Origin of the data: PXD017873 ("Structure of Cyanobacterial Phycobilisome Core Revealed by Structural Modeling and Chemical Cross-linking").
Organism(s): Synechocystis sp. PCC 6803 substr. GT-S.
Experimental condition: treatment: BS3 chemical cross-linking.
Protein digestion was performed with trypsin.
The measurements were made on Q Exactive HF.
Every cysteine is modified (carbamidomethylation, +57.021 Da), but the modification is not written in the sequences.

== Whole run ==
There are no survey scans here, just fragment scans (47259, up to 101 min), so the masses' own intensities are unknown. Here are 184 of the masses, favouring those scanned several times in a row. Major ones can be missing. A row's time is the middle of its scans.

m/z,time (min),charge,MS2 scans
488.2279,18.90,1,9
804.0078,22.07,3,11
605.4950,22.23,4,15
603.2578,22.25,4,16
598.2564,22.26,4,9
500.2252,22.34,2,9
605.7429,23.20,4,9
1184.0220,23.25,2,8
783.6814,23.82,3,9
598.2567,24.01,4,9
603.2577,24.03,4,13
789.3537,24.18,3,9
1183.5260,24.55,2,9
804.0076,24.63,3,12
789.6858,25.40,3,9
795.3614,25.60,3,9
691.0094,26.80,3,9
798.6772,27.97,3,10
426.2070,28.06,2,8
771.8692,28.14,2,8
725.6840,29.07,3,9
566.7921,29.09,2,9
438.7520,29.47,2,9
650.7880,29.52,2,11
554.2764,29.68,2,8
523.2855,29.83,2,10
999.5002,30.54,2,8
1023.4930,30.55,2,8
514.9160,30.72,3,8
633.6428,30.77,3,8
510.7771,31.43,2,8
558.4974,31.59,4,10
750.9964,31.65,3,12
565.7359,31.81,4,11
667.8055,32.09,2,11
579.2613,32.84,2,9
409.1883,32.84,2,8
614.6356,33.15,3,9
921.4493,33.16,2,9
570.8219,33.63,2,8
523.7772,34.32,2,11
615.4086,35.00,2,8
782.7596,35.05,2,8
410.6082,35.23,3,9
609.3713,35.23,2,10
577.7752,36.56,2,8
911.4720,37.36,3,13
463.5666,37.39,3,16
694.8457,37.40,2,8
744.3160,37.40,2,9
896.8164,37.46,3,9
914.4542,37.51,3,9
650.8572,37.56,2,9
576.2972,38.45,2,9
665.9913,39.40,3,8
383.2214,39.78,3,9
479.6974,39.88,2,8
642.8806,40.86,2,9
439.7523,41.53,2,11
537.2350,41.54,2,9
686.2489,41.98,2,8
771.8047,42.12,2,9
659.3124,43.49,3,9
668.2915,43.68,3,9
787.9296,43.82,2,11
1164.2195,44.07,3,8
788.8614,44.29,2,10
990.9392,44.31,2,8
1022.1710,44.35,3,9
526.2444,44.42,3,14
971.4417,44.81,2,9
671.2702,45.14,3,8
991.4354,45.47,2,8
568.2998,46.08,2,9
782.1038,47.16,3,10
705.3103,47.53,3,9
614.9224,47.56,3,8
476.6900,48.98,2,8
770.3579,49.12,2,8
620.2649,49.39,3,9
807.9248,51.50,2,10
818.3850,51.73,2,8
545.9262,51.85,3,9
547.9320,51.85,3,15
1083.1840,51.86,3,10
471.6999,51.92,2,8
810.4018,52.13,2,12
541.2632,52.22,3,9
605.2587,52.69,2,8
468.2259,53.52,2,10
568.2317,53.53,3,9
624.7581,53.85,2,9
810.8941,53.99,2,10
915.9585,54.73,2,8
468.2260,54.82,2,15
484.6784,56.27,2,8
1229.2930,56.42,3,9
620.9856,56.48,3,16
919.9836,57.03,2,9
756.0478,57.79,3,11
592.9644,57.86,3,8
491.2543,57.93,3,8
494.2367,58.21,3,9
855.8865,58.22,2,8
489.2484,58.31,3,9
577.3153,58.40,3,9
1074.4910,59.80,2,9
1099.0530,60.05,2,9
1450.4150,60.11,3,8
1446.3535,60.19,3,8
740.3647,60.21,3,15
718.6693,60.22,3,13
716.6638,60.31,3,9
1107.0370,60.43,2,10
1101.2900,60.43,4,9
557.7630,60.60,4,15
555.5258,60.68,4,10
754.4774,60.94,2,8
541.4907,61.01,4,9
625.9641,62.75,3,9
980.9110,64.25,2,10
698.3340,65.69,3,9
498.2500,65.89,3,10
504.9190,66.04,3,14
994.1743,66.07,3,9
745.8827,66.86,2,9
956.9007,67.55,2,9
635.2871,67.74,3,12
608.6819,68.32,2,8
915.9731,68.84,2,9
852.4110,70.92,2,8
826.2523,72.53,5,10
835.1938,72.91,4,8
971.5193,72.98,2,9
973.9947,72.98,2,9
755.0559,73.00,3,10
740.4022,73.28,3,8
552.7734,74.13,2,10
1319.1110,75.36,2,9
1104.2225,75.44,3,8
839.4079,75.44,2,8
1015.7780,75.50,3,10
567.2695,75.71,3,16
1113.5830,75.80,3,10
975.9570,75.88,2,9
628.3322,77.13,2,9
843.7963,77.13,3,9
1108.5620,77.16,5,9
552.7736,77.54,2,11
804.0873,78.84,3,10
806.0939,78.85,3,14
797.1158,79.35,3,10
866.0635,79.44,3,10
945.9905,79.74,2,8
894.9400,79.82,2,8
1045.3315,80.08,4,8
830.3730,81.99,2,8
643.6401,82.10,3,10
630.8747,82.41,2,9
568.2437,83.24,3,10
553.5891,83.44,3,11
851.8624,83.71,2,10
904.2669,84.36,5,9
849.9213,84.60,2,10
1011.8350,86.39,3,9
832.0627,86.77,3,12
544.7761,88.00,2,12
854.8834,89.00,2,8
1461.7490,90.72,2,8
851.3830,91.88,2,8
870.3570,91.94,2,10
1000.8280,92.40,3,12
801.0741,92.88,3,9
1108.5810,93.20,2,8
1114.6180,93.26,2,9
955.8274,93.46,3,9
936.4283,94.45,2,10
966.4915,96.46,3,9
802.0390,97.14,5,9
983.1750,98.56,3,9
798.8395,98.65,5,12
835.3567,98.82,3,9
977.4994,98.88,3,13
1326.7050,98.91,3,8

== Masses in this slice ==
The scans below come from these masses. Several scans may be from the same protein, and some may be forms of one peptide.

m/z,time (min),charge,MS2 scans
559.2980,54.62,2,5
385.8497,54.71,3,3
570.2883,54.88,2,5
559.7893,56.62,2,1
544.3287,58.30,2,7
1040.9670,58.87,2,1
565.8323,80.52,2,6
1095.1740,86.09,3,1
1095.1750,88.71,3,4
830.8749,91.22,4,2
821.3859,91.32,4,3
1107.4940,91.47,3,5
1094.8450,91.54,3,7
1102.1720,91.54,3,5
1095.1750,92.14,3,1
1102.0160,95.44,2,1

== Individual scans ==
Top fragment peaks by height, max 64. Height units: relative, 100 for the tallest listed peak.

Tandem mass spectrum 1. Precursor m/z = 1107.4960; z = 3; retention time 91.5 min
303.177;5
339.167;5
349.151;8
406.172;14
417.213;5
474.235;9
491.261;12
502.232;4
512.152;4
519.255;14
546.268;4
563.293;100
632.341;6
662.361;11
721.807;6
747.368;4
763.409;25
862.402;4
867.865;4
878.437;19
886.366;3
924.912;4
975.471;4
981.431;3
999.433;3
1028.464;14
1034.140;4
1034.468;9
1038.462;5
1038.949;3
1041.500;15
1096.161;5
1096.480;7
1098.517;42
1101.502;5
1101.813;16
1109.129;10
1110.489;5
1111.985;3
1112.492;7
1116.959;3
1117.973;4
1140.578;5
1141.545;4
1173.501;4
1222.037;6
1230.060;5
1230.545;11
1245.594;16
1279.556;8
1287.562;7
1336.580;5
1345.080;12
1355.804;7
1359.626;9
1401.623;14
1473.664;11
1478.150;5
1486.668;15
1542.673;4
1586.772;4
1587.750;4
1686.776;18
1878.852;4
Ion assignments: {"303.177": "y2 +QR", "563.293": "y4 +PY", "662.361": "y5 +V", "763.409": "y6 +T", "878.437": "y7 +D", "1041.500": "y8 +Y", "1098.517": "y9 +G", "1245.594": "y10 +F", "1359.626": "y11 +N", "1473.664": "y12 +N", "1586.772": "y13 +L", "1878.852": "y15 +EY", "1116.959": "y18++ +NSD(k)", "1173.501": "y19++ +L", "1230.060": "y20++ +L", "1287.562": "y21++ +D", "1345.080": "y22++ +D", "1401.623": "y23++ +I", "1486.668": "y25++ +GL", "1034.140": "y26+++ +Q", "349.151": "b3 +GYQ", "406.172": "b4 +G", "519.255": "b5 +L", "632.341": "b6 +I", "747.368": "b7 +D", "862.402": "b8 +D", "975.471": "b9 +L", "546.268": "y4-NH3", "1336.580": "y22-NH3++", "1478.150": "y25-NH3++", "502.232": "b5-NH3", "491.261": "a5", "1101.502": "p-H2O+++", "1101.813": "p-NH3+++", "1034.468": "y26+++ iso1"}
Ranked matches:
1. GYQGLIDDLLNSDEYLNNFGYDTVPYQR plus a potassium ion in place of a proton (+37.956 Da), site not determined 90%
From: Phycobilisome rod-core linker polypeptide CpcG (cpcG, P73093)

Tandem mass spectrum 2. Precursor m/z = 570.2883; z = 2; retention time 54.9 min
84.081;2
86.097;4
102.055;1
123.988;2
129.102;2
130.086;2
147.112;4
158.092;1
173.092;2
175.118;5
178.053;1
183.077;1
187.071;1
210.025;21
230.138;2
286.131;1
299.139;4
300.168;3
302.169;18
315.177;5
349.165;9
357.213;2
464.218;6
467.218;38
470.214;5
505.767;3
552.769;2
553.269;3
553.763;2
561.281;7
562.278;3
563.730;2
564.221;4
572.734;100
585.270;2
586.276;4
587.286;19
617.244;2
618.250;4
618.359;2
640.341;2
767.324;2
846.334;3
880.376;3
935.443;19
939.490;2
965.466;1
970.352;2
Ion assignments: {"147.112": "y1 +K", "618.359": "y5", "939.490": "y8 +GE(na)L", "505.767": "y9++ +A", "880.376": "b8", "129.102": "y1-H2O", "130.086": "y1-NH3", "357.213": "y3-NH3", "183.077": "b2-H2O", "102.055": "a1", "173.092": "a2", "561.281": "p-H2O++", "84.081": "immonium K-NH3", "86.097": "immonium L/I"}
Ranked matches:
1. EAGELPFNIK + a sodium ion in place of a proton (+21.982 Da) (site open) 40%
From: Phycobilisome rod-core linker polypeptide CpcG (cpcG, P73093), if the peptide is right

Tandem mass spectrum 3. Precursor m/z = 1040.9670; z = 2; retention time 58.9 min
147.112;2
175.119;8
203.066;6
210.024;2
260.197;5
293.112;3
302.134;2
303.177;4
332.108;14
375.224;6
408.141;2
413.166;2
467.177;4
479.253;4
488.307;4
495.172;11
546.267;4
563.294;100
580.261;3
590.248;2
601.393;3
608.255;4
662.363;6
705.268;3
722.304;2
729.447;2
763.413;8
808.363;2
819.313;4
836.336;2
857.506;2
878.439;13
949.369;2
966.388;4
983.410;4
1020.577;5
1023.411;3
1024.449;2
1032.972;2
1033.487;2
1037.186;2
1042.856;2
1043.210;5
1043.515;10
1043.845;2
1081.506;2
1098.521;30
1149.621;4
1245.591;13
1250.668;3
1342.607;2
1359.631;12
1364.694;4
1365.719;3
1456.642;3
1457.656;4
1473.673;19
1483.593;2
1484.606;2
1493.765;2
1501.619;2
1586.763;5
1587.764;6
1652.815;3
Against scan 1, this peptide measures about 1239.55 Da lighter. The peaks in common include scan 1's y5, y6, y7, y9, y10, y11, y12 and y13.
Ion assignments: {"175.119": "y1 +R", "303.177": "y2 +Q", "563.294": "y4 +PY", "662.363": "y5 +V", "763.413": "y6 +T", "878.439": "y7 +D", "1098.521": "y9 +GY", "1245.591": "y10 +F", "1359.631": "y11 +N", "1473.673": "y12 +N", "1586.763": "y13 +L", "203.066": "b2 +SD", "332.108": "b3 +E", "495.172": "b4 +Y", "608.255": "b5 +L", "722.304": "b6 +N", "836.336": "b7 +N", "983.410": "b8 +F", "546.267": "y4-NH3", "1342.607": "y11-NH3", "1456.642": "y12-NH3", "590.248": "b5-H2O", "705.268": "b6-NH3", "819.313": "b7-NH3", "966.388": "b8-NH3", "1023.411": "b9-NH3", "1501.619": "b13-NH3", "467.177": "a4", "580.261": "a5", "293.112": "int EY", "408.141": "int DEY", "1457.656": "y12-NH3 iso1", "1587.764": "y13 iso1"}
Ranked matches:
1. SDEYLNNFGYDTVPYQR 99%
From: Phycobilisome rod-core linker polypeptide CpcG (cpcG, P73093)

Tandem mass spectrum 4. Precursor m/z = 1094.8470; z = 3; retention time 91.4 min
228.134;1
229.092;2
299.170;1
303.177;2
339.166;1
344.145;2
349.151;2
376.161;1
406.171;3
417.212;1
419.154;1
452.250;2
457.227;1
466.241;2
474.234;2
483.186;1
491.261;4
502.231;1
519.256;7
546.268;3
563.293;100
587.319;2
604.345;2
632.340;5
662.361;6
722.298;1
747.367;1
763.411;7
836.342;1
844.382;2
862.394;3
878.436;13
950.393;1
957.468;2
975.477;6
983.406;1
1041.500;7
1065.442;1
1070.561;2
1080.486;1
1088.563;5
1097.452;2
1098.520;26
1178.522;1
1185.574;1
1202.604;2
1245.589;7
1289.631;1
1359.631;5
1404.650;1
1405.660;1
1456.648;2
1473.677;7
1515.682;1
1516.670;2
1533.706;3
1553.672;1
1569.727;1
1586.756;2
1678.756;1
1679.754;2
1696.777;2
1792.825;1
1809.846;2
Relative to scan 1, this peptide measures about 37.95 Da lighter. Recurring here: that scan's y6, y7, y8, y9, y10, y11, y12 and y13.
Ion assignments: {"303.177": "y2 +QR", "466.241": "y3 +Y", "563.293": "y4 +P", "662.361": "y5 +V", "763.411": "y6 +T", "878.436": "y7 +D", "1041.500": "y8 +Y", "1098.520": "y9 +G", "1245.589": "y10 +F", "1359.631": "y11 +N", "1473.677": "y12 +N", "1586.756": "y13 +L", "349.151": "b3 +GYQ", "406.171": "b4 +G", "519.256": "b5 +L", "632.340": "b6 +I", "747.367": "b7 +D", "862.394": "b8 +D", "975.477": "b9 +L", "1088.563": "b10 +L", "1202.604": "b11 +N", "1289.631": "b12 +S", "1533.706": "b14 +DE", "1696.777": "b15 +Y", "1809.846": "b16 +L", "546.268": "y4-NH3", "1456.648": "y12-NH3", "1569.727": "y13-NH3", "502.231": "b5-NH3", "844.382": "b8-H2O", "957.468": "b9-H2O", "1185.574": "b11-NH3", "1515.682": "b14-H2O", "1516.670": "b14-NH3", "1678.756": "b15-H2O", "1679.754": "b15-NH3", "1792.825": "b16-NH3", "491.261": "a5", "604.345": "a6", "228.134": "int LN", "229.092": "int NN", "299.170": "int QGL", "344.145": "int IDD", "376.161": "int NNF", "457.227": "int LIDD", "483.186": "int FGYD"}
Ranked matches:
1. GYQGLIDDLLNSDEYLNNFGYDTVPYQR 99%
From: Phycobilisome rod-core linker polypeptide CpcG (cpcG, P73093)

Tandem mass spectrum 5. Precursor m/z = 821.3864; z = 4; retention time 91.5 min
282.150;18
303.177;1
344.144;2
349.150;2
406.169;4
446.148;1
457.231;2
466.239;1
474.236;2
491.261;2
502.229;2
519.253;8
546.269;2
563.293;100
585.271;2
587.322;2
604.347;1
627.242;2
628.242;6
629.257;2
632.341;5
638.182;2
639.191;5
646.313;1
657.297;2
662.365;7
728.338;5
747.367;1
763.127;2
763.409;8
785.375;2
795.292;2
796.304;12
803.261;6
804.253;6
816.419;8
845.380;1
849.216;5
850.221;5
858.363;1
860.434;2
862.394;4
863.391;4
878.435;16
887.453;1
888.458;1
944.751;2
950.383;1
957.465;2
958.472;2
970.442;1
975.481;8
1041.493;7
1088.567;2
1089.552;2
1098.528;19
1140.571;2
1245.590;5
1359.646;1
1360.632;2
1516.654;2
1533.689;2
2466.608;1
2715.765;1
Same neutral mass as scan 4, in a different charge state and at about the same time. Recurring here: scan 4's y4, y5, y6, y7, y8, y9, y10 and y11.
Ion assignments: {"303.177": "y2 +QR", "466.239": "y3 +Y", "563.293": "y4 +P", "282.150": "y4++", "662.365": "y5 +V", "763.409": "y6 +T", "878.435": "y7 +D", "1041.493": "y8 +Y", "1098.528": "y9 +G", "1245.590": "y10 +F", "1359.646": "y11 +N", "349.150": "b3 +GYQ", "406.169": "b4 +G", "519.253": "b5 +L", "632.341": "b6 +I", "747.367": "b7 +D", "862.394": "b8 +D", "975.481": "b9 +L", "1088.567": "b10 +L", "1533.689": "b14", "546.269": "y4-NH3", "860.434": "y7-H2O", "728.338": "y12-H2O++", "785.375": "y13-NH3++", "502.229": "b5-NH3", "957.465": "b9-H2O", "491.261": "a5", "604.347": "a6", "344.144": "int IDD", "446.148": "int NSDE", "457.231": "int LIDD", "863.391": "b8 iso1"}
Ranked matches:
1. GYQGLIDDLLNSDEYLNNFGYDTVPYQR 99%
From: Phycobilisome rod-core linker polypeptide CpcG (cpcG, P73093)

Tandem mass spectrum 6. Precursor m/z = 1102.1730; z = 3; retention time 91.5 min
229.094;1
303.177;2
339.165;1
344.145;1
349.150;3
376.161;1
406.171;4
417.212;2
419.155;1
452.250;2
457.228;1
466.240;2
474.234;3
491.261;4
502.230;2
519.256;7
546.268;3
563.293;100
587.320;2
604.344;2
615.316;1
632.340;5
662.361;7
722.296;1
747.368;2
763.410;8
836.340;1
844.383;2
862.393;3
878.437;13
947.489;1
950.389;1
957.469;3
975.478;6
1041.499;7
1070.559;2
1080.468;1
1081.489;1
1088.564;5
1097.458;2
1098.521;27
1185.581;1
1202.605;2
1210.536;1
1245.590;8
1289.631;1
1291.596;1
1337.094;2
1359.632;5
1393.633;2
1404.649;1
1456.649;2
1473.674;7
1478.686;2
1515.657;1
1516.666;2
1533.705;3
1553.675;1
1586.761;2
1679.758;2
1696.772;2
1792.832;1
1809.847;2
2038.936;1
Against scan 4, this peptide measures about 21.98 Da heavier. Recurring here: that scan's y6, y7, y8, y9, y10, y11, y12 and y13.
Ion assignments: {"303.177": "y2 +QR", "466.240": "y3 +Y", "563.293": "y4 +P", "662.361": "y5 +V", "763.410": "y6 +T", "878.437": "y7 +D", "1041.499": "y8 +Y", "1098.521": "y9 +G", "1245.590": "y10 +F", "1359.632": "y11 +N", "1473.674": "y12 +N", "1586.761": "y13 +L", "1337.094": "y22++", "1393.633": "y23++ +I", "1478.686": "y25++ +GL", "349.150": "b3 +GYQ", "406.171": "b4 +G", "519.256": "b5 +L", "632.340": "b6 +I", "747.368": "b7 +D", "862.393": "b8 +D", "975.478": "b9 +L", "1088.564": "b10 +L", "1202.605": "b11 +N", "1289.631": "b12 +S", "546.268": "y4-NH3", "1081.489": "y9-NH3", "1456.649": "y12-NH3", "1533.705": "y26-H2O++", "502.230": "b5-NH3", "615.316": "b6-NH3", "844.383": "b8-H2O", "957.469": "b9-H2O", "1070.559": "b10-H2O", "1185.581": "b11-NH3", "491.261": "a5", "604.344": "a6", "947.489": "a9", "229.094": "int NN", "344.145": "int IDD", "376.161": "int NNF", "457.228": "int LIDD"}
Ranked matches:
1. GYQGLIDDLLNSDEYLNNFGYDTVPYQR, carrying a sodium ion in place of a proton (+21.982 Da) at an undetermined site 90%
From: Phycobilisome rod-core linker polypeptide CpcG (cpcG, P73093)

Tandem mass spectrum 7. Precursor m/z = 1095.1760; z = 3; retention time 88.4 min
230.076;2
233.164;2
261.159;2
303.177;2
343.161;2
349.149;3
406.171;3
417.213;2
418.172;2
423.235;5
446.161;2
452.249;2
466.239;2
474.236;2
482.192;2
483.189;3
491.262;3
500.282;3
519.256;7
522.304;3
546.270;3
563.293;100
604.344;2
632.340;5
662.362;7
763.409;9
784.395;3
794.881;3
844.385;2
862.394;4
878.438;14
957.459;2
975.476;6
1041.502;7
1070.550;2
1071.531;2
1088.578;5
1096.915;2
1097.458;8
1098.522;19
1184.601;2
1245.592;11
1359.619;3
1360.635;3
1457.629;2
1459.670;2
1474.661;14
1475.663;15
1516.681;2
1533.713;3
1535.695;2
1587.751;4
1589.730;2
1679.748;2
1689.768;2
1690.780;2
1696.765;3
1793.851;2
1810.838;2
Against scan 4, the neutral mass is about 0.99 Da heavier. Recurring here: that scan's y4, y5, y6, y7, y8, y9, y10 and y11. Moved by the same mass: scan 4's y12 to 1474.661, y13 to 1587.751.
Ion assignments: {"303.177": "y2 +QR", "466.239": "y3 +Y", "563.293": "y4 +P", "662.362": "y5 +V", "763.409": "y6 +T", "878.438": "y7 +D", "1041.502": "y8 +Y", "1098.522": "y9 +G", "1245.592": "y10 +F", "1359.619": "y11 +N", "1474.661": "y12 +N(deam)", "1587.751": "y13 +L", "349.149": "b3 +GYQ", "406.171": "b4 +G", "519.256": "b5 +L", "632.340": "b6 +I", "862.394": "b8 +DD", "975.476": "b9 +L", "1533.713": "b14", "1696.765": "b15 +Y", "546.270": "y4-NH3", "1457.629": "y12-NH3", "1459.670": "y25-NH3++", "844.385": "b8-H2O", "957.459": "b9-H2O", "1070.550": "b10-H2O", "1071.531": "b10-NH3", "1184.601": "b11-H2O", "1516.681": "b14-NH3", "1679.748": "b15-NH3", "491.262": "a5", "604.344": "a6", "230.076": "int N(deam)N", "343.161": "int LN(deam)N", "483.189": "int FGYD", "1475.663": "y12 iso1"}
Ranked matches:
1. GYQGLIDDLLNSDEYLN(deam)NFGYDTVPYQR 50%
2. GYQGLIDDLLNSDEYLNN(deam)FGYDTVPYQR 45%
The fragments leave the site open.
From: Phycobilisome rod-core linker polypeptide CpcG (cpcG, P73093)

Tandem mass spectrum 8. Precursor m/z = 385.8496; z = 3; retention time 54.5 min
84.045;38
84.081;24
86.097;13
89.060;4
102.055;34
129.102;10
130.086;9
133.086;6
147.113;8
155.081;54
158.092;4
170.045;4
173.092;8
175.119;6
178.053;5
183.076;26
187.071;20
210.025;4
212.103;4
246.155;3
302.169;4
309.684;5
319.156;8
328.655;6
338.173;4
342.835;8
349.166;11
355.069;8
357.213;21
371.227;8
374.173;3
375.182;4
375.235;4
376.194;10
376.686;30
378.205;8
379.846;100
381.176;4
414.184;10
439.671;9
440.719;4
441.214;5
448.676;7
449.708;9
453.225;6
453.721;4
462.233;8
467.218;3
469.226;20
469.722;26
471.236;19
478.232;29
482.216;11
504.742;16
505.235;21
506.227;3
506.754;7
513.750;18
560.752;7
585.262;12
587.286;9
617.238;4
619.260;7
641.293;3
Ion assignments: {"147.113": "y1 +K", "309.684": "y5++", "478.232": "y8++ +GE(ca)L", "319.156": "y8+++", "513.750": "y9++ +A", "342.835": "y9+++", "129.102": "y1-H2O", "130.086": "y1-NH3", "357.213": "y3-NH3", "440.719": "y7-H2O++", "441.214": "y7-NH3++", "469.226": "y8-H2O++", "469.722": "y8-NH3++", "504.742": "y9-H2O++", "505.235": "y9-NH3++", "183.076": "b2-H2O", "102.055": "a1", "173.092": "a2", "379.846": "p-H2O+++", "84.045": "immonium E-H2O", "84.081": "immonium K-NH3", "86.097": "immonium L/I"}
Ranked matches:
1. EAGELPFNIK + a calcium ion in place of two protons (+37.947 Da) (site open) 30%
From: Phycobilisome rod-core linker polypeptide CpcG (cpcG, P73093), if the peptide is right

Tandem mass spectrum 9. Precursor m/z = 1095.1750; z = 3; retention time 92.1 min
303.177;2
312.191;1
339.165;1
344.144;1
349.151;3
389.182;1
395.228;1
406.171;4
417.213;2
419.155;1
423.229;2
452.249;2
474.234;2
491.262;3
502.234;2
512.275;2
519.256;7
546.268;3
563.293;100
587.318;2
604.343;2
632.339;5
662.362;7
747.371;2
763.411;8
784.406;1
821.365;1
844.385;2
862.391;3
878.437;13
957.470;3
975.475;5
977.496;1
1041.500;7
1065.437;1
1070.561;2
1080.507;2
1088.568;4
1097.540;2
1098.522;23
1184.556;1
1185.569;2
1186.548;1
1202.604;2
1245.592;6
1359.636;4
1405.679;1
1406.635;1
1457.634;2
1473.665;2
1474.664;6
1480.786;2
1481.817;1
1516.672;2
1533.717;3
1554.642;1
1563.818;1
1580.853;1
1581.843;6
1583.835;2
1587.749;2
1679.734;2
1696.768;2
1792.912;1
Compared with scan 4, this peptide measures about 0.98 Da heavier. The peaks in common include that scan's y4, y5, y6, y7, y8, y9, y10 and y11. Moved by the same mass: scan 4's y12 to 1474.664, y13 to 1587.749.
Ion assignments: {"303.177": "y2 +QR", "563.293": "y4 +PY", "662.362": "y5 +V", "763.411": "y6 +T", "878.437": "y7 +D", "1041.500": "y8 +Y", "1098.522": "y9 +G", "1245.592": "y10 +F", "1359.636": "y11 +N", "1474.664": "y12 +N(deam)", "1587.749": "y13 +L", "349.151": "b3 +GYQ", "406.171": "b4 +G", "519.256": "b5 +L", "632.339": "b6 +I", "747.371": "b7 +D", "862.391": "b8 +D", "975.475": "b9 +L", "1088.568": "b10 +L", "1202.604": "b11 +N", "1533.717": "b14 +SDE", "1696.768": "b15 +Y", "546.268": "y4-NH3", "1080.507": "y9-H2O", "1457.634": "y12-NH3", "502.234": "b5-NH3", "844.385": "b8-H2O", "957.470": "b9-H2O", "1070.561": "b10-H2O", "1185.569": "b11-NH3", "1516.672": "b14-NH3", "1679.734": "b15-NH3", "491.262": "a5", "604.343": "a6", "344.144": "int IDD", "389.182": "int PYQ"}
Ranked matches:
1. GYQGLIDDLLNSDEYLN(deam)NFGYDTVPYQR 90%
2. GYQGLIDDLLNSDEYLNN(deam)FGYDTVPYQR 5%
The fragments leave the site open.
From: Phycobilisome rod-core linker polypeptide CpcG (cpcG, P73093)

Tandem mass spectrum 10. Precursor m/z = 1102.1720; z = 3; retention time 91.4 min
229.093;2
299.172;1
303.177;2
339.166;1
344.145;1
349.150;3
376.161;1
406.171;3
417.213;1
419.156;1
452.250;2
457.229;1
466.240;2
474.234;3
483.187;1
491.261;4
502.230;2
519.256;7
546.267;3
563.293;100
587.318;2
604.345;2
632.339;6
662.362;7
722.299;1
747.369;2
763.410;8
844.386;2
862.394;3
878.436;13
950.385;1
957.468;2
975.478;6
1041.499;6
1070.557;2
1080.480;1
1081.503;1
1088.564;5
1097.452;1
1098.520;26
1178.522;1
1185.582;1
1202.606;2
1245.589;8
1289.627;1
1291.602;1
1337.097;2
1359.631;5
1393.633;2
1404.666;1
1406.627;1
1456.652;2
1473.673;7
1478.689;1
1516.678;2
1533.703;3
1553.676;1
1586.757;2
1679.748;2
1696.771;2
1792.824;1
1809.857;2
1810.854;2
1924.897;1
Ion assignments: no assignments
Ranked matches: no reliable match

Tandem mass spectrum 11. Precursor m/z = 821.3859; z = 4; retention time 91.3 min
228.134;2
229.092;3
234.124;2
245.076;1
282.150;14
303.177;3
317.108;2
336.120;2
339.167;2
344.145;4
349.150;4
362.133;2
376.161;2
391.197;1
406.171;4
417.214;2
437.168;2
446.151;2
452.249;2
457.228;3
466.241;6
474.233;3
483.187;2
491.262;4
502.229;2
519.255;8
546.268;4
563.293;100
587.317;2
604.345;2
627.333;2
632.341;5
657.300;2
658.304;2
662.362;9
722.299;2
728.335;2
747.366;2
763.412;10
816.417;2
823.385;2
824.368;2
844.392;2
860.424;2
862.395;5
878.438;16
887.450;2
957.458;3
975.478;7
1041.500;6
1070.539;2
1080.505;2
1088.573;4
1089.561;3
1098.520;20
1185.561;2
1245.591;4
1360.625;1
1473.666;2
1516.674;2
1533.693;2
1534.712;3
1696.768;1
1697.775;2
The same precursor as scan 5 and at about the same time. The peaks in common include that scan's y4, y4++, y5, y6, y7, y8, y9 and y10.
Ion assignments: {"303.177": "y2 +QR", "466.241": "y3 +Y", "563.293": "y4 +P", "282.150": "y4++", "662.362": "y5 +V", "763.412": "y6 +T", "878.438": "y7 +D", "1041.500": "y8 +Y", "1098.520": "y9 +G", "1245.591": "y10 +F", "1473.666": "y12 +NN", "349.150": "b3 +GYQ", "406.171": "b4 +G", "519.255": "b5 +L", "632.341": "b6 +I", "747.366": "b7 +D", "862.395": "b8 +D", "975.478": "b9 +L", "1533.693": "b14", "1696.768": "b15 +Y", "546.268": "y4-NH3", "860.424": "y7-H2O", "1080.505": "y9-H2O", "728.335": "y12-H2O++", "502.229": "b5-NH3", "957.458": "b9-H2O", "1516.674": "b14-NH3", "491.262": "a5", "604.345": "a6", "228.134": "int LN", "229.092": "int NN", "245.076": "int DE", "317.108": "int NSD", "336.120": "int GYD", "344.145": "int IDD", "376.161": "int NNF", "391.197": "int YLN", "437.168": "int GYDT", "446.151": "int NSDE", "457.228": "int LIDD", "483.187": "int FGYD", "1697.775": "b15 iso1"}
Ranked matches:
1. GYQGLIDDLLNSDEYLNNFGYDTVPYQR 99%
From: Phycobilisome rod-core linker polypeptide CpcG (cpcG, P73093)

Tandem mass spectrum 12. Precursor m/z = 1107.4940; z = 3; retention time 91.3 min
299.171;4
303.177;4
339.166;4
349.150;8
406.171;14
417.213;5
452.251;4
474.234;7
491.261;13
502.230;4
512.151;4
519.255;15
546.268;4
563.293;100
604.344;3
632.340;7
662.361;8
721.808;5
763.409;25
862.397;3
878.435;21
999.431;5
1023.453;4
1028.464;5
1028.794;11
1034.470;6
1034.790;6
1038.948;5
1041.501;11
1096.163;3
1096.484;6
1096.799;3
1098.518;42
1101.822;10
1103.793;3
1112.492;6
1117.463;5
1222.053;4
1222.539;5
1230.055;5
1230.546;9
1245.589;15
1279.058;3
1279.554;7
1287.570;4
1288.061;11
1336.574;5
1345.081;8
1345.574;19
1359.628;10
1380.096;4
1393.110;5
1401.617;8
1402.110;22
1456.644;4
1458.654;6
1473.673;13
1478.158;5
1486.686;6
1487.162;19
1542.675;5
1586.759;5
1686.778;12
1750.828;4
Against scan 4, the neutral mass is about 37.94 Da heavier. Shared peaks include that scan's y6, y7, y8, y9, y10, y11, y12 and y13.
Ion assignments: {"303.177": "y2 +QR", "563.293": "y4 +PY", "662.361": "y5 +V", "763.409": "y6 +T", "878.435": "y7 +D", "1041.501": "y8 +Y", "1098.518": "y9 +G", "1245.589": "y10 +F", "1359.628": "y11 +N", "1473.673": "y12 +N", "1586.759": "y13 +L", "1230.055": "y20++", "1287.570": "y21++ +D", "1345.081": "y22++ +D", "1401.617": "y23++ +I", "349.150": "b3 +GYQ", "406.171": "b4 +G", "519.255": "b5 +L", "632.340": "b6 +I", "862.397": "b8 +DD", "546.268": "y4-NH3", "1456.644": "y12-NH3", "1279.058": "y21-NH3++", "1393.110": "y23-NH3++", "1478.158": "y25-NH3++", "502.230": "b5-NH3", "491.261": "a5", "604.344": "a6", "1101.822": "p-NH3+++", "299.171": "int QGL", "1230.546": "y20++ iso1", "1279.554": "y21-NH3++ iso1", "1288.061": "y21++ iso1", "1345.574": "y22++ iso1", "1402.110": "y23++ iso1"}
Ranked matches:
1. GYQGLIDDLLNSDEYLNNFGYDTVPYQR + a calcium ion in place of two protons (+37.947 Da) (site open) 90%
From: Phycobilisome rod-core linker polypeptide CpcG (cpcG, P73093)

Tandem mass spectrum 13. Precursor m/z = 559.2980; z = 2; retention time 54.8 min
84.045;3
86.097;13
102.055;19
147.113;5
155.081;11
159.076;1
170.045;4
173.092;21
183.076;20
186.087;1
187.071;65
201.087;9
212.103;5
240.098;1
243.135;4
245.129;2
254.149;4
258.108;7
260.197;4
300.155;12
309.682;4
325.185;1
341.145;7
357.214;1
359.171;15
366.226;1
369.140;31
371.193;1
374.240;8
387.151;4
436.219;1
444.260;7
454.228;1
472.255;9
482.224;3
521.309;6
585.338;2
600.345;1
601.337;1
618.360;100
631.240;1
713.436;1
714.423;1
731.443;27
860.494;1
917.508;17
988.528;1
Ion assignments: {"147.113": "y1 +K", "260.197": "y2 +I", "374.240": "y3 +N", "521.309": "y4 +F", "618.360": "y5 +P", "309.682": "y5++", "731.443": "y6 +L", "366.226": "y6++", "860.494": "y7 +E", "917.508": "y8 +G", "201.087": "b2 +EA", "258.108": "b3 +G", "387.151": "b4 +E", "357.214": "y3-NH3", "601.337": "y5-NH3", "714.423": "y6-NH3", "183.076": "b2-H2O", "240.098": "b3-H2O", "369.140": "b4-H2O", "482.224": "b5-H2O", "102.055": "a1", "173.092": "a2", "159.076": "int GE-CO", "187.071": "int GE", "243.135": "int EL", "245.129": "int PF", "300.155": "int GEL", "359.171": "int PFN", "371.193": "int AGEL", "472.255": "int LPFN", "84.045": "immonium E-H2O", "86.097": "immonium L/I"}
Ranked matches:
1. EAGELPFNIK 99%
From: Phycobilisome rod-core linker polypeptide CpcG (cpcG, P73093)

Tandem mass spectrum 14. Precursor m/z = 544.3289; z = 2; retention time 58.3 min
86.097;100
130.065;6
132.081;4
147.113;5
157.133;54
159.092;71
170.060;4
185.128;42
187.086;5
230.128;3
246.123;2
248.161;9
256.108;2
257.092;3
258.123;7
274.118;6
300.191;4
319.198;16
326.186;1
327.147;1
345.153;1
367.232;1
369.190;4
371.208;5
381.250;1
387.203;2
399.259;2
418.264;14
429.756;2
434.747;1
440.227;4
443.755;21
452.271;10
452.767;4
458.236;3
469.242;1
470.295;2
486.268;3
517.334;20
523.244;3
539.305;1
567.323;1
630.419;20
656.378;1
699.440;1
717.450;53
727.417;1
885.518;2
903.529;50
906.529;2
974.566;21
Ion assignments: {"147.113": "y1 +K", "248.161": "y2 +T", "319.198": "y3 +A", "418.264": "y4 +V", "517.334": "y5 +V", "630.419": "y6 +I", "717.450": "y7 +S", "903.529": "y8 +W", "452.271": "y8++", "974.566": "y9 +A", "185.128": "b2 +IA", "371.208": "b3 +W", "458.236": "b4 +S", "699.440": "y7-H2O", "885.518": "y8-H2O", "443.755": "y8-NH3++", "440.227": "b4-H2O", "157.133": "a2", "230.128": "int AW-CO", "246.123": "int WS-CO", "256.108": "int WS-H2O", "258.123": "int AW", "274.118": "int WS", "300.191": "int SIV", "327.147": "int AWS-H2O", "345.153": "int AWS", "369.190": "int WSI-H2O", "387.203": "int WSI", "399.259": "int SIVV", "486.268": "int WSIV", "86.097": "immonium L/I", "159.092": "immonium W"}
Ranked matches:
1. IAWSIVVATK 99%
From: Phycobilisome rod-core linker polypeptide CpcG (cpcG, P73093)

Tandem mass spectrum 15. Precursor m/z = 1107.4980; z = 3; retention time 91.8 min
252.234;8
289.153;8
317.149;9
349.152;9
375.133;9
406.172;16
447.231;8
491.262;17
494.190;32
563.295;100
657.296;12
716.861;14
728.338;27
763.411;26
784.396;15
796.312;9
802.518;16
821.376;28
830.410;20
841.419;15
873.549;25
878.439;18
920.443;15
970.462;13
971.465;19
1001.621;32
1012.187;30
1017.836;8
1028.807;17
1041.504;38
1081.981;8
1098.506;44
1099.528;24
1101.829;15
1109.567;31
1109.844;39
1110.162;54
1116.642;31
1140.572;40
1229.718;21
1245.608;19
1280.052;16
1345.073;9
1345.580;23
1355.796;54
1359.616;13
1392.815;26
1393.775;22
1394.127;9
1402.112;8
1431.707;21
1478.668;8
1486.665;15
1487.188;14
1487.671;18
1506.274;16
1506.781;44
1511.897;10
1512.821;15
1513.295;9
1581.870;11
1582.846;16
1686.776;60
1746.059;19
Ion assignments: {"563.295": "y4", "763.411": "y6 +TV", "878.439": "y7 +D", "1041.504": "y8 +Y", "1098.506": "y9 +G", "1245.608": "y10 +F", "1359.616": "y11 +N", "1345.073": "y22++", "1486.665": "y25++ +GLI", "349.152": "b3 +GYQ", "406.172": "b4 +G", "728.338": "y12-H2O++", "1101.829": "p-NH3+++", "1345.580": "y22++ iso1"}
Ranked matches:
1. GYQGLIDDLLNSDEYLNNFGYDTVPYQR, carrying a potassium ion in place of a proton (+37.956 Da) at an undetermined site 40%
From: Phycobilisome rod-core linker polypeptide CpcG (cpcG, P73093), if the peptide is right

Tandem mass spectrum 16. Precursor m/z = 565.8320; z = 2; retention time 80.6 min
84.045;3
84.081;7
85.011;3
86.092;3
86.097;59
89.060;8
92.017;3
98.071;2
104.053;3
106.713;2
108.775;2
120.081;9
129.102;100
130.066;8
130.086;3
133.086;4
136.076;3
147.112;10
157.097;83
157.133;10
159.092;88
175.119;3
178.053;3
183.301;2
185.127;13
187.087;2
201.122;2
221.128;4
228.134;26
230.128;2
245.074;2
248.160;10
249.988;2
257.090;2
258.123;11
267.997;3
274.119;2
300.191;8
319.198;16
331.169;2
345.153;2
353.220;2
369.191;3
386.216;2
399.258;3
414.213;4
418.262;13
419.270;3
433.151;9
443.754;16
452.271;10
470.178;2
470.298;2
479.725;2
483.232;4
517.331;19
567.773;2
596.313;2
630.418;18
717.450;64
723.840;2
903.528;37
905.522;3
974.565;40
Against scan 14, the neutral mass is about 43.01 Da heavier. Recurring here: scan 14's y3, y4, y5, y6, y7, y8, y8++ and y9. Moved by the same mass: scan 14's b2 to 228.134, b3 to 414.213.
Ion assignments: {"147.112": "y1 +K", "248.160": "y2 +T", "319.198": "y3 +A", "418.262": "y4 +V", "517.331": "y5 +V", "630.418": "y6 +I", "717.450": "y7 +S", "903.528": "y8 +W", "452.271": "y8++", "974.565": "y9 +A", "157.097": "b1 +(carb)-I", "228.134": "b2 +A", "414.213": "b3 +W", "130.086": "y1-NH3", "443.754": "y8-NH3++", "483.232": "b4-H2O", "596.313": "b5-H2O", "129.102": "a1", "386.216": "a3", "201.122": "int SI", "230.128": "int AW-CO", "258.123": "int AW", "274.119": "int WS", "300.191": "int SIV", "345.153": "int AWS", "399.258": "int SIVV", "84.081": "immonium K-NH3", "86.097": "immonium L/I", "159.092": "immonium W"}
Ranked matches:
1. (carb)-IAWSIVVATK 90%
From: Phycobilisome rod-core linker polypeptide CpcG (cpcG, P73093)

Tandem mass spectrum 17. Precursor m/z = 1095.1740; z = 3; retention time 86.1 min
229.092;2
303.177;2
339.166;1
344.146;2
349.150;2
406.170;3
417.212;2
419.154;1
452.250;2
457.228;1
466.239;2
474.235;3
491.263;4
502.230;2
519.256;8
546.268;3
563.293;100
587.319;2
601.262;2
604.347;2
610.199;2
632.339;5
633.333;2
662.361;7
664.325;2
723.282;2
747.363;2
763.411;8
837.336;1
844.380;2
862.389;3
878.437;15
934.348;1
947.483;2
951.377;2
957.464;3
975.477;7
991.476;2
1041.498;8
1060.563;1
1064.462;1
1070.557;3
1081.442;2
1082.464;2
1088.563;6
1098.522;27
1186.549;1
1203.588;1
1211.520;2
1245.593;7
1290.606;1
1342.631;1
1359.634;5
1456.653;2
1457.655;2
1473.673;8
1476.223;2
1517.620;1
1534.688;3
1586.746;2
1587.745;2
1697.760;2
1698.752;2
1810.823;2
Same precursor as scan 9, but 6 min earlier. A modification may sit on another residue here, which would move the fragments between the two sites. Recurring here: scan 9's y4, y5, y6, y7, y8, y9, y10 and y11.
Ion assignments: {"303.177": "y2 +QR", "466.239": "y3 +Y", "563.293": "y4 +P", "662.361": "y5 +V", "763.411": "y6 +T", "878.437": "y7 +D", "1041.498": "y8 +Y", "1098.522": "y9 +G", "1245.593": "y10 +F", "1359.634": "y11 +N", "1473.673": "y12 +N", "1586.746": "y13 +L", "349.150": "b3 +GYQ", "406.170": "b4 +G", "519.256": "b5 +L", "632.339": "b6 +I", "747.363": "b7 +D", "862.389": "b8 +D", "975.477": "b9 +L", "1088.563": "b10 +L", "1203.588": "b11 +N(deam)", "1290.606": "b12 +S", "1534.688": "b14 +DE", "1697.760": "b15 +Y", "1810.823": "b16 +L", "546.268": "y4-NH3", "1456.653": "y12-NH3", "502.230": "b5-NH3", "844.380": "b8-H2O", "957.464": "b9-H2O", "1070.557": "b10-H2O", "1186.549": "b11-NH3", "491.263": "a5", "604.347": "a6", "947.483": "a9", "1060.563": "a10", "229.092": "int NN", "344.146": "int IDD", "457.228": "int LIDD", "1457.655": "y12-NH3 iso1", "1587.745": "y13 iso1", "1698.752": "b15 iso1"}
Ranked matches:
1. GYQGLIDDLLN(deam)SDEYLNNFGYDTVPYQR 98%
From: Phycobilisome rod-core linker polypeptide CpcG (cpcG, P73093)

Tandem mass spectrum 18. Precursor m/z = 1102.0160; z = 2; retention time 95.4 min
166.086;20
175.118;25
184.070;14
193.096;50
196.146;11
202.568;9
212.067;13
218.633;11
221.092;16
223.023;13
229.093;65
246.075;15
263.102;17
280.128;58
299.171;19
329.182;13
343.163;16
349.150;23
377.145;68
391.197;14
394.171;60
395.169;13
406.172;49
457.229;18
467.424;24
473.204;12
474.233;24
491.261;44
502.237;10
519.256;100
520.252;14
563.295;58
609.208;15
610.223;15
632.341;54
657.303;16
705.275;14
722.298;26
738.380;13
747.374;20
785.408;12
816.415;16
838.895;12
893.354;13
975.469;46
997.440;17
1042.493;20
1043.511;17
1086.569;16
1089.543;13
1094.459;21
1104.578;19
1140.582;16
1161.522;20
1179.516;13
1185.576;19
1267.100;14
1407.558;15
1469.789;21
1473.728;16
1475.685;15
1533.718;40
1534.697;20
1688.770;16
Relative to scan 11, this peptide measures about 1079.50 Da lighter. Recurring here: scan 11's b3, b4, b5, b6, b7, b9 and b14. Shifted by that mass: scan 11's y12 to 394.171 (y3 here).
Ion assignments: {"166.086": "y1 +F", "280.128": "y2 +N", "394.171": "y3 +N", "221.092": "b2 +GY", "349.150": "b3 +Q", "406.172": "b4 +G", "519.256": "b5 +L", "632.341": "b6 +I", "747.374": "b7 +D", "975.469": "b9 +DL", "1533.718": "b14", "263.102": "y2-NH3", "377.145": "y3-NH3", "502.237": "b5-NH3", "1185.576": "b11-NH3", "193.096": "a2", "491.261": "a5", "229.093": "int NN", "299.171": "int QGL", "391.197": "int YLN", "457.229": "int LIDD"}
Ranked matches:
1. GYQGLIDDLLNSDEYLNNF 99%
From: Phycobilisome rod-core linker polypeptide CpcG (cpcG, P73093)

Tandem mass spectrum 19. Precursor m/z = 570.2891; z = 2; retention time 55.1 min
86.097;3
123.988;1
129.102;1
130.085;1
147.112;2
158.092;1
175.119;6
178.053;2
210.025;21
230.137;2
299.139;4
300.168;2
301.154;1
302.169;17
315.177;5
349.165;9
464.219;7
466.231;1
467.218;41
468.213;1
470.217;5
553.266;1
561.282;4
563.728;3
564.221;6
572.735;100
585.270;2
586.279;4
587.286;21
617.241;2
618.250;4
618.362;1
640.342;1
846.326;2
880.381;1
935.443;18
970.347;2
Ion assignments: {"147.112": "y1 +K", "618.362": "y5", "880.381": "b8", "129.102": "y1-H2O", "130.085": "y1-NH3", "561.282": "p-H2O++", "86.097": "immonium L/I"}
Ranked matches:
1. EAGELPFNIK with a sodium ion in place of a proton (+21.982 Da) (unlocalised) 40%
From: Phycobilisome rod-core linker polypeptide CpcG (cpcG, P73093), if the peptide is right

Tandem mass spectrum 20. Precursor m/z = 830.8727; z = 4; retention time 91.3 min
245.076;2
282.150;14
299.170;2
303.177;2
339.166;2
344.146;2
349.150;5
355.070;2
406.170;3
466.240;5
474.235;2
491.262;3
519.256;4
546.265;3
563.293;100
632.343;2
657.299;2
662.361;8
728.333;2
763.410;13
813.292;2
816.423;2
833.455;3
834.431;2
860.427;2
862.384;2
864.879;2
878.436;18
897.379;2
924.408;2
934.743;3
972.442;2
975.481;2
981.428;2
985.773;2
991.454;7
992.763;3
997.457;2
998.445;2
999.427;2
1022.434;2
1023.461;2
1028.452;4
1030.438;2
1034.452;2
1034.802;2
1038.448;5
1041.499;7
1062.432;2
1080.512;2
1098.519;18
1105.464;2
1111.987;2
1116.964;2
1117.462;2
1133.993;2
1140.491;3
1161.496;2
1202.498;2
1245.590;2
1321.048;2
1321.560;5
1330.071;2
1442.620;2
Ion assignments: no assignments
Ranked matches: not identified

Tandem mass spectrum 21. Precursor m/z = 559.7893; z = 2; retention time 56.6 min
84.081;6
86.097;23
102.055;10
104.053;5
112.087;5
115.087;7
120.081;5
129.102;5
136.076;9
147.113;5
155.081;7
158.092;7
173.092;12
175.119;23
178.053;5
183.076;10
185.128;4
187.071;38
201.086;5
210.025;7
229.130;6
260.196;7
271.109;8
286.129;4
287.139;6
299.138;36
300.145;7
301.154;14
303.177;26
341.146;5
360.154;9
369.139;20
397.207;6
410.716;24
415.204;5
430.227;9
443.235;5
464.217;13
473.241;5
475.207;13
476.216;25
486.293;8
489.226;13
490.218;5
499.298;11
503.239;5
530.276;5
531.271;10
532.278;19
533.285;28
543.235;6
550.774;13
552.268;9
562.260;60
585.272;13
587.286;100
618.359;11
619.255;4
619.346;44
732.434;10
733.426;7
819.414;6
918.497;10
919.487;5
Against scan 13, the neutral mass is about 0.98 Da heavier. Recurring here: that scan's b2, y1 and y2. Moved by the same mass: that scan's y5 to 619.346, y6 to 732.434, y8 to 918.497.
Ion assignments: {"147.113": "y1 +K", "260.196": "y2 +I", "619.346": "y5 +PFN(deam)", "732.434": "y6 +L", "918.497": "y8 +GE", "201.086": "b2 +EA", "129.102": "y1-H2O", "183.076": "b2-H2O", "369.139": "b4-H2O", "102.055": "a1", "173.092": "a2", "550.774": "p-H2O++", "360.154": "int PFN(deam)", "397.207": "int GELP", "473.241": "int LPFN(deam)", "84.081": "immonium K-NH3", "86.097": "immonium L/I", "120.081": "immonium F"}
Ranked matches:
1. EAGELPFN(deam)IK 90%
From: Phycobilisome rod-core linker polypeptide CpcG (cpcG, P73093)

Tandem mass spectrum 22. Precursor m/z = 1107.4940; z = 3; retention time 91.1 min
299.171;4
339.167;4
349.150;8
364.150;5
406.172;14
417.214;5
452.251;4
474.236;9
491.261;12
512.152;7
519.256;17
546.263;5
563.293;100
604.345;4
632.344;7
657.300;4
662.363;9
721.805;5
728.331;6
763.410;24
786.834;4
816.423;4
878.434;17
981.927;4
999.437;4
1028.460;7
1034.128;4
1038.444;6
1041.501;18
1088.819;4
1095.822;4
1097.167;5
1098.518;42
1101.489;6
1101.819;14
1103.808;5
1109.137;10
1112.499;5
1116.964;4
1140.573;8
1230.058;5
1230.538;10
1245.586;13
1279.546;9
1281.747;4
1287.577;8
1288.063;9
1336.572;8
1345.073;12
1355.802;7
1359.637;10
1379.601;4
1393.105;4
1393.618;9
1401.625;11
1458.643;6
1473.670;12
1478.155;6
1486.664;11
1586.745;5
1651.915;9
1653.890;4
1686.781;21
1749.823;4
Same precursor as scan 12 and at about the same time. The peaks in common include scan 12's y10, y11, y12, y13, y20++, y21++, y22++ and y23++.
Ion assignments: {"563.293": "y4", "662.363": "y5 +V", "763.410": "y6 +T", "878.434": "y7 +D", "1041.501": "y8 +Y", "1098.518": "y9 +G", "1245.586": "y10 +F", "1359.637": "y11 +N", "1473.670": "y12 +N", "1586.745": "y13 +L", "1749.823": "y14 +Y", "1116.964": "y18++", "1230.058": "y20++ +LL", "1287.577": "y21++ +D", "1345.073": "y22++ +D", "1401.625": "y23++ +I", "1486.664": "y25++ +GL", "1034.128": "y26+++ +Q", "349.150": "b3 +GYQ", "406.172": "b4 +G", "519.256": "b5 +L", "632.344": "b6 +I", "546.263": "y4-NH3", "728.331": "y12-H2O++", "1336.572": "y22-NH3++", "1393.105": "y23-NH3++", "1478.155": "y25-NH3++", "491.261": "a5", "604.345": "a6", "1101.489": "p-H2O+++", "1101.819": "p-NH3+++", "299.171": "int QGL", "1393.618": "y23-NH3++ iso1"}
Ranked matches:
1. GYQGLIDDLLNSDEYLNNFGYDTVPYQR with a calcium ion in place of two protons (+37.947 Da) (unlocalised) 90%
From: Phycobilisome rod-core linker polypeptide CpcG (cpcG, P73093)

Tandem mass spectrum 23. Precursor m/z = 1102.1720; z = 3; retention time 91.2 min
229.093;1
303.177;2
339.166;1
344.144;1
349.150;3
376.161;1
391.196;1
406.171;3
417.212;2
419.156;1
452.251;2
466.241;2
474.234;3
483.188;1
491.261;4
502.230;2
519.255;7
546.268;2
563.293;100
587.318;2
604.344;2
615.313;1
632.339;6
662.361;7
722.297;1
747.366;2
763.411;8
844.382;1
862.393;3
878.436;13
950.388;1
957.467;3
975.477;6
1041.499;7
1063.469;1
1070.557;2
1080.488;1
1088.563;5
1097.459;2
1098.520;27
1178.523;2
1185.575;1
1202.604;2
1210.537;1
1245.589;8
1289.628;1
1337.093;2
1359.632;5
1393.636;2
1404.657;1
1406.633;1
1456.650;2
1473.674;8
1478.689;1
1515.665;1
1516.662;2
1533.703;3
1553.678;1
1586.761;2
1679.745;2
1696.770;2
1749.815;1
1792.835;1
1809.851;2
Ion assignments: no assignments
Ranked matches: unidentified

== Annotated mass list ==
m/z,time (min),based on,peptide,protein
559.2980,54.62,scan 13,EAGELPFNIK,cpcG
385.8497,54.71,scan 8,EAGELPFNIK with a calcium ion in place of two protons (+37.947 Da); the site is not settled (only a guess),"cpcG, if the peptide is right"
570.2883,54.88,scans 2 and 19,"EAGELPFNIK, carrying a sodium ion in place of a proton (+21.982 Da) at an undetermined site (only a guess)","cpcG, if the peptide is right"
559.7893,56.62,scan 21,EAGELPFN(deam)IK,cpcG
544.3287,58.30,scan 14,IAWSIVVATK,cpcG
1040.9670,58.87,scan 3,SDEYLNNFGYDTVPYQR,cpcG
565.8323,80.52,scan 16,(carb)-IAWSIVVATK,cpcG
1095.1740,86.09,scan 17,GYQGLIDDLLN(deam)SDEYLNNFGYDTVPYQR,cpcG
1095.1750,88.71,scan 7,GYQGLIDDLLNSDEYLN(deam)NFGYDTVPYQR (site uncertain),cpcG
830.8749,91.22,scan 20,unknown,-
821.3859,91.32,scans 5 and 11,GYQGLIDDLLNSDEYLNNFGYDTVPYQR,cpcG
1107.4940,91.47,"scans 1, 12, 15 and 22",GYQGLIDDLLNSDEYLNNFGYDTVPYQR with a potassium ion in place of a proton (+37.956 Da); the site is not settled,cpcG
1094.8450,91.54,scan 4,GYQGLIDDLLNSDEYLNNFGYDTVPYQR,cpcG
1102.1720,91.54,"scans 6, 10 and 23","GYQGLIDDLLNSDEYLNNFGYDTVPYQR plus a sodium ion in place of a proton (+21.982 Da), site not determined",cpcG
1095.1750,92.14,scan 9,GYQGLIDDLLNSDEYLN(deam)NFGYDTVPYQR (site uncertain),cpcG
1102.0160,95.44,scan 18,GYQGLIDDLLNSDEYLNNF,cpcG

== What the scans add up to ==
- Scans 1, 3, 4, 5, 6, 7, 9, 11, 12, 13, 14, 16, 17, 18, 21 and 22: 5 peptides of Phycobilisome rod-core linker polypeptide CpcG (cpcG, P73093). These scans cover residues 123-160 and 168-177 of its 249 residues. Scans 2, 8, 15 and 19 may belong here too.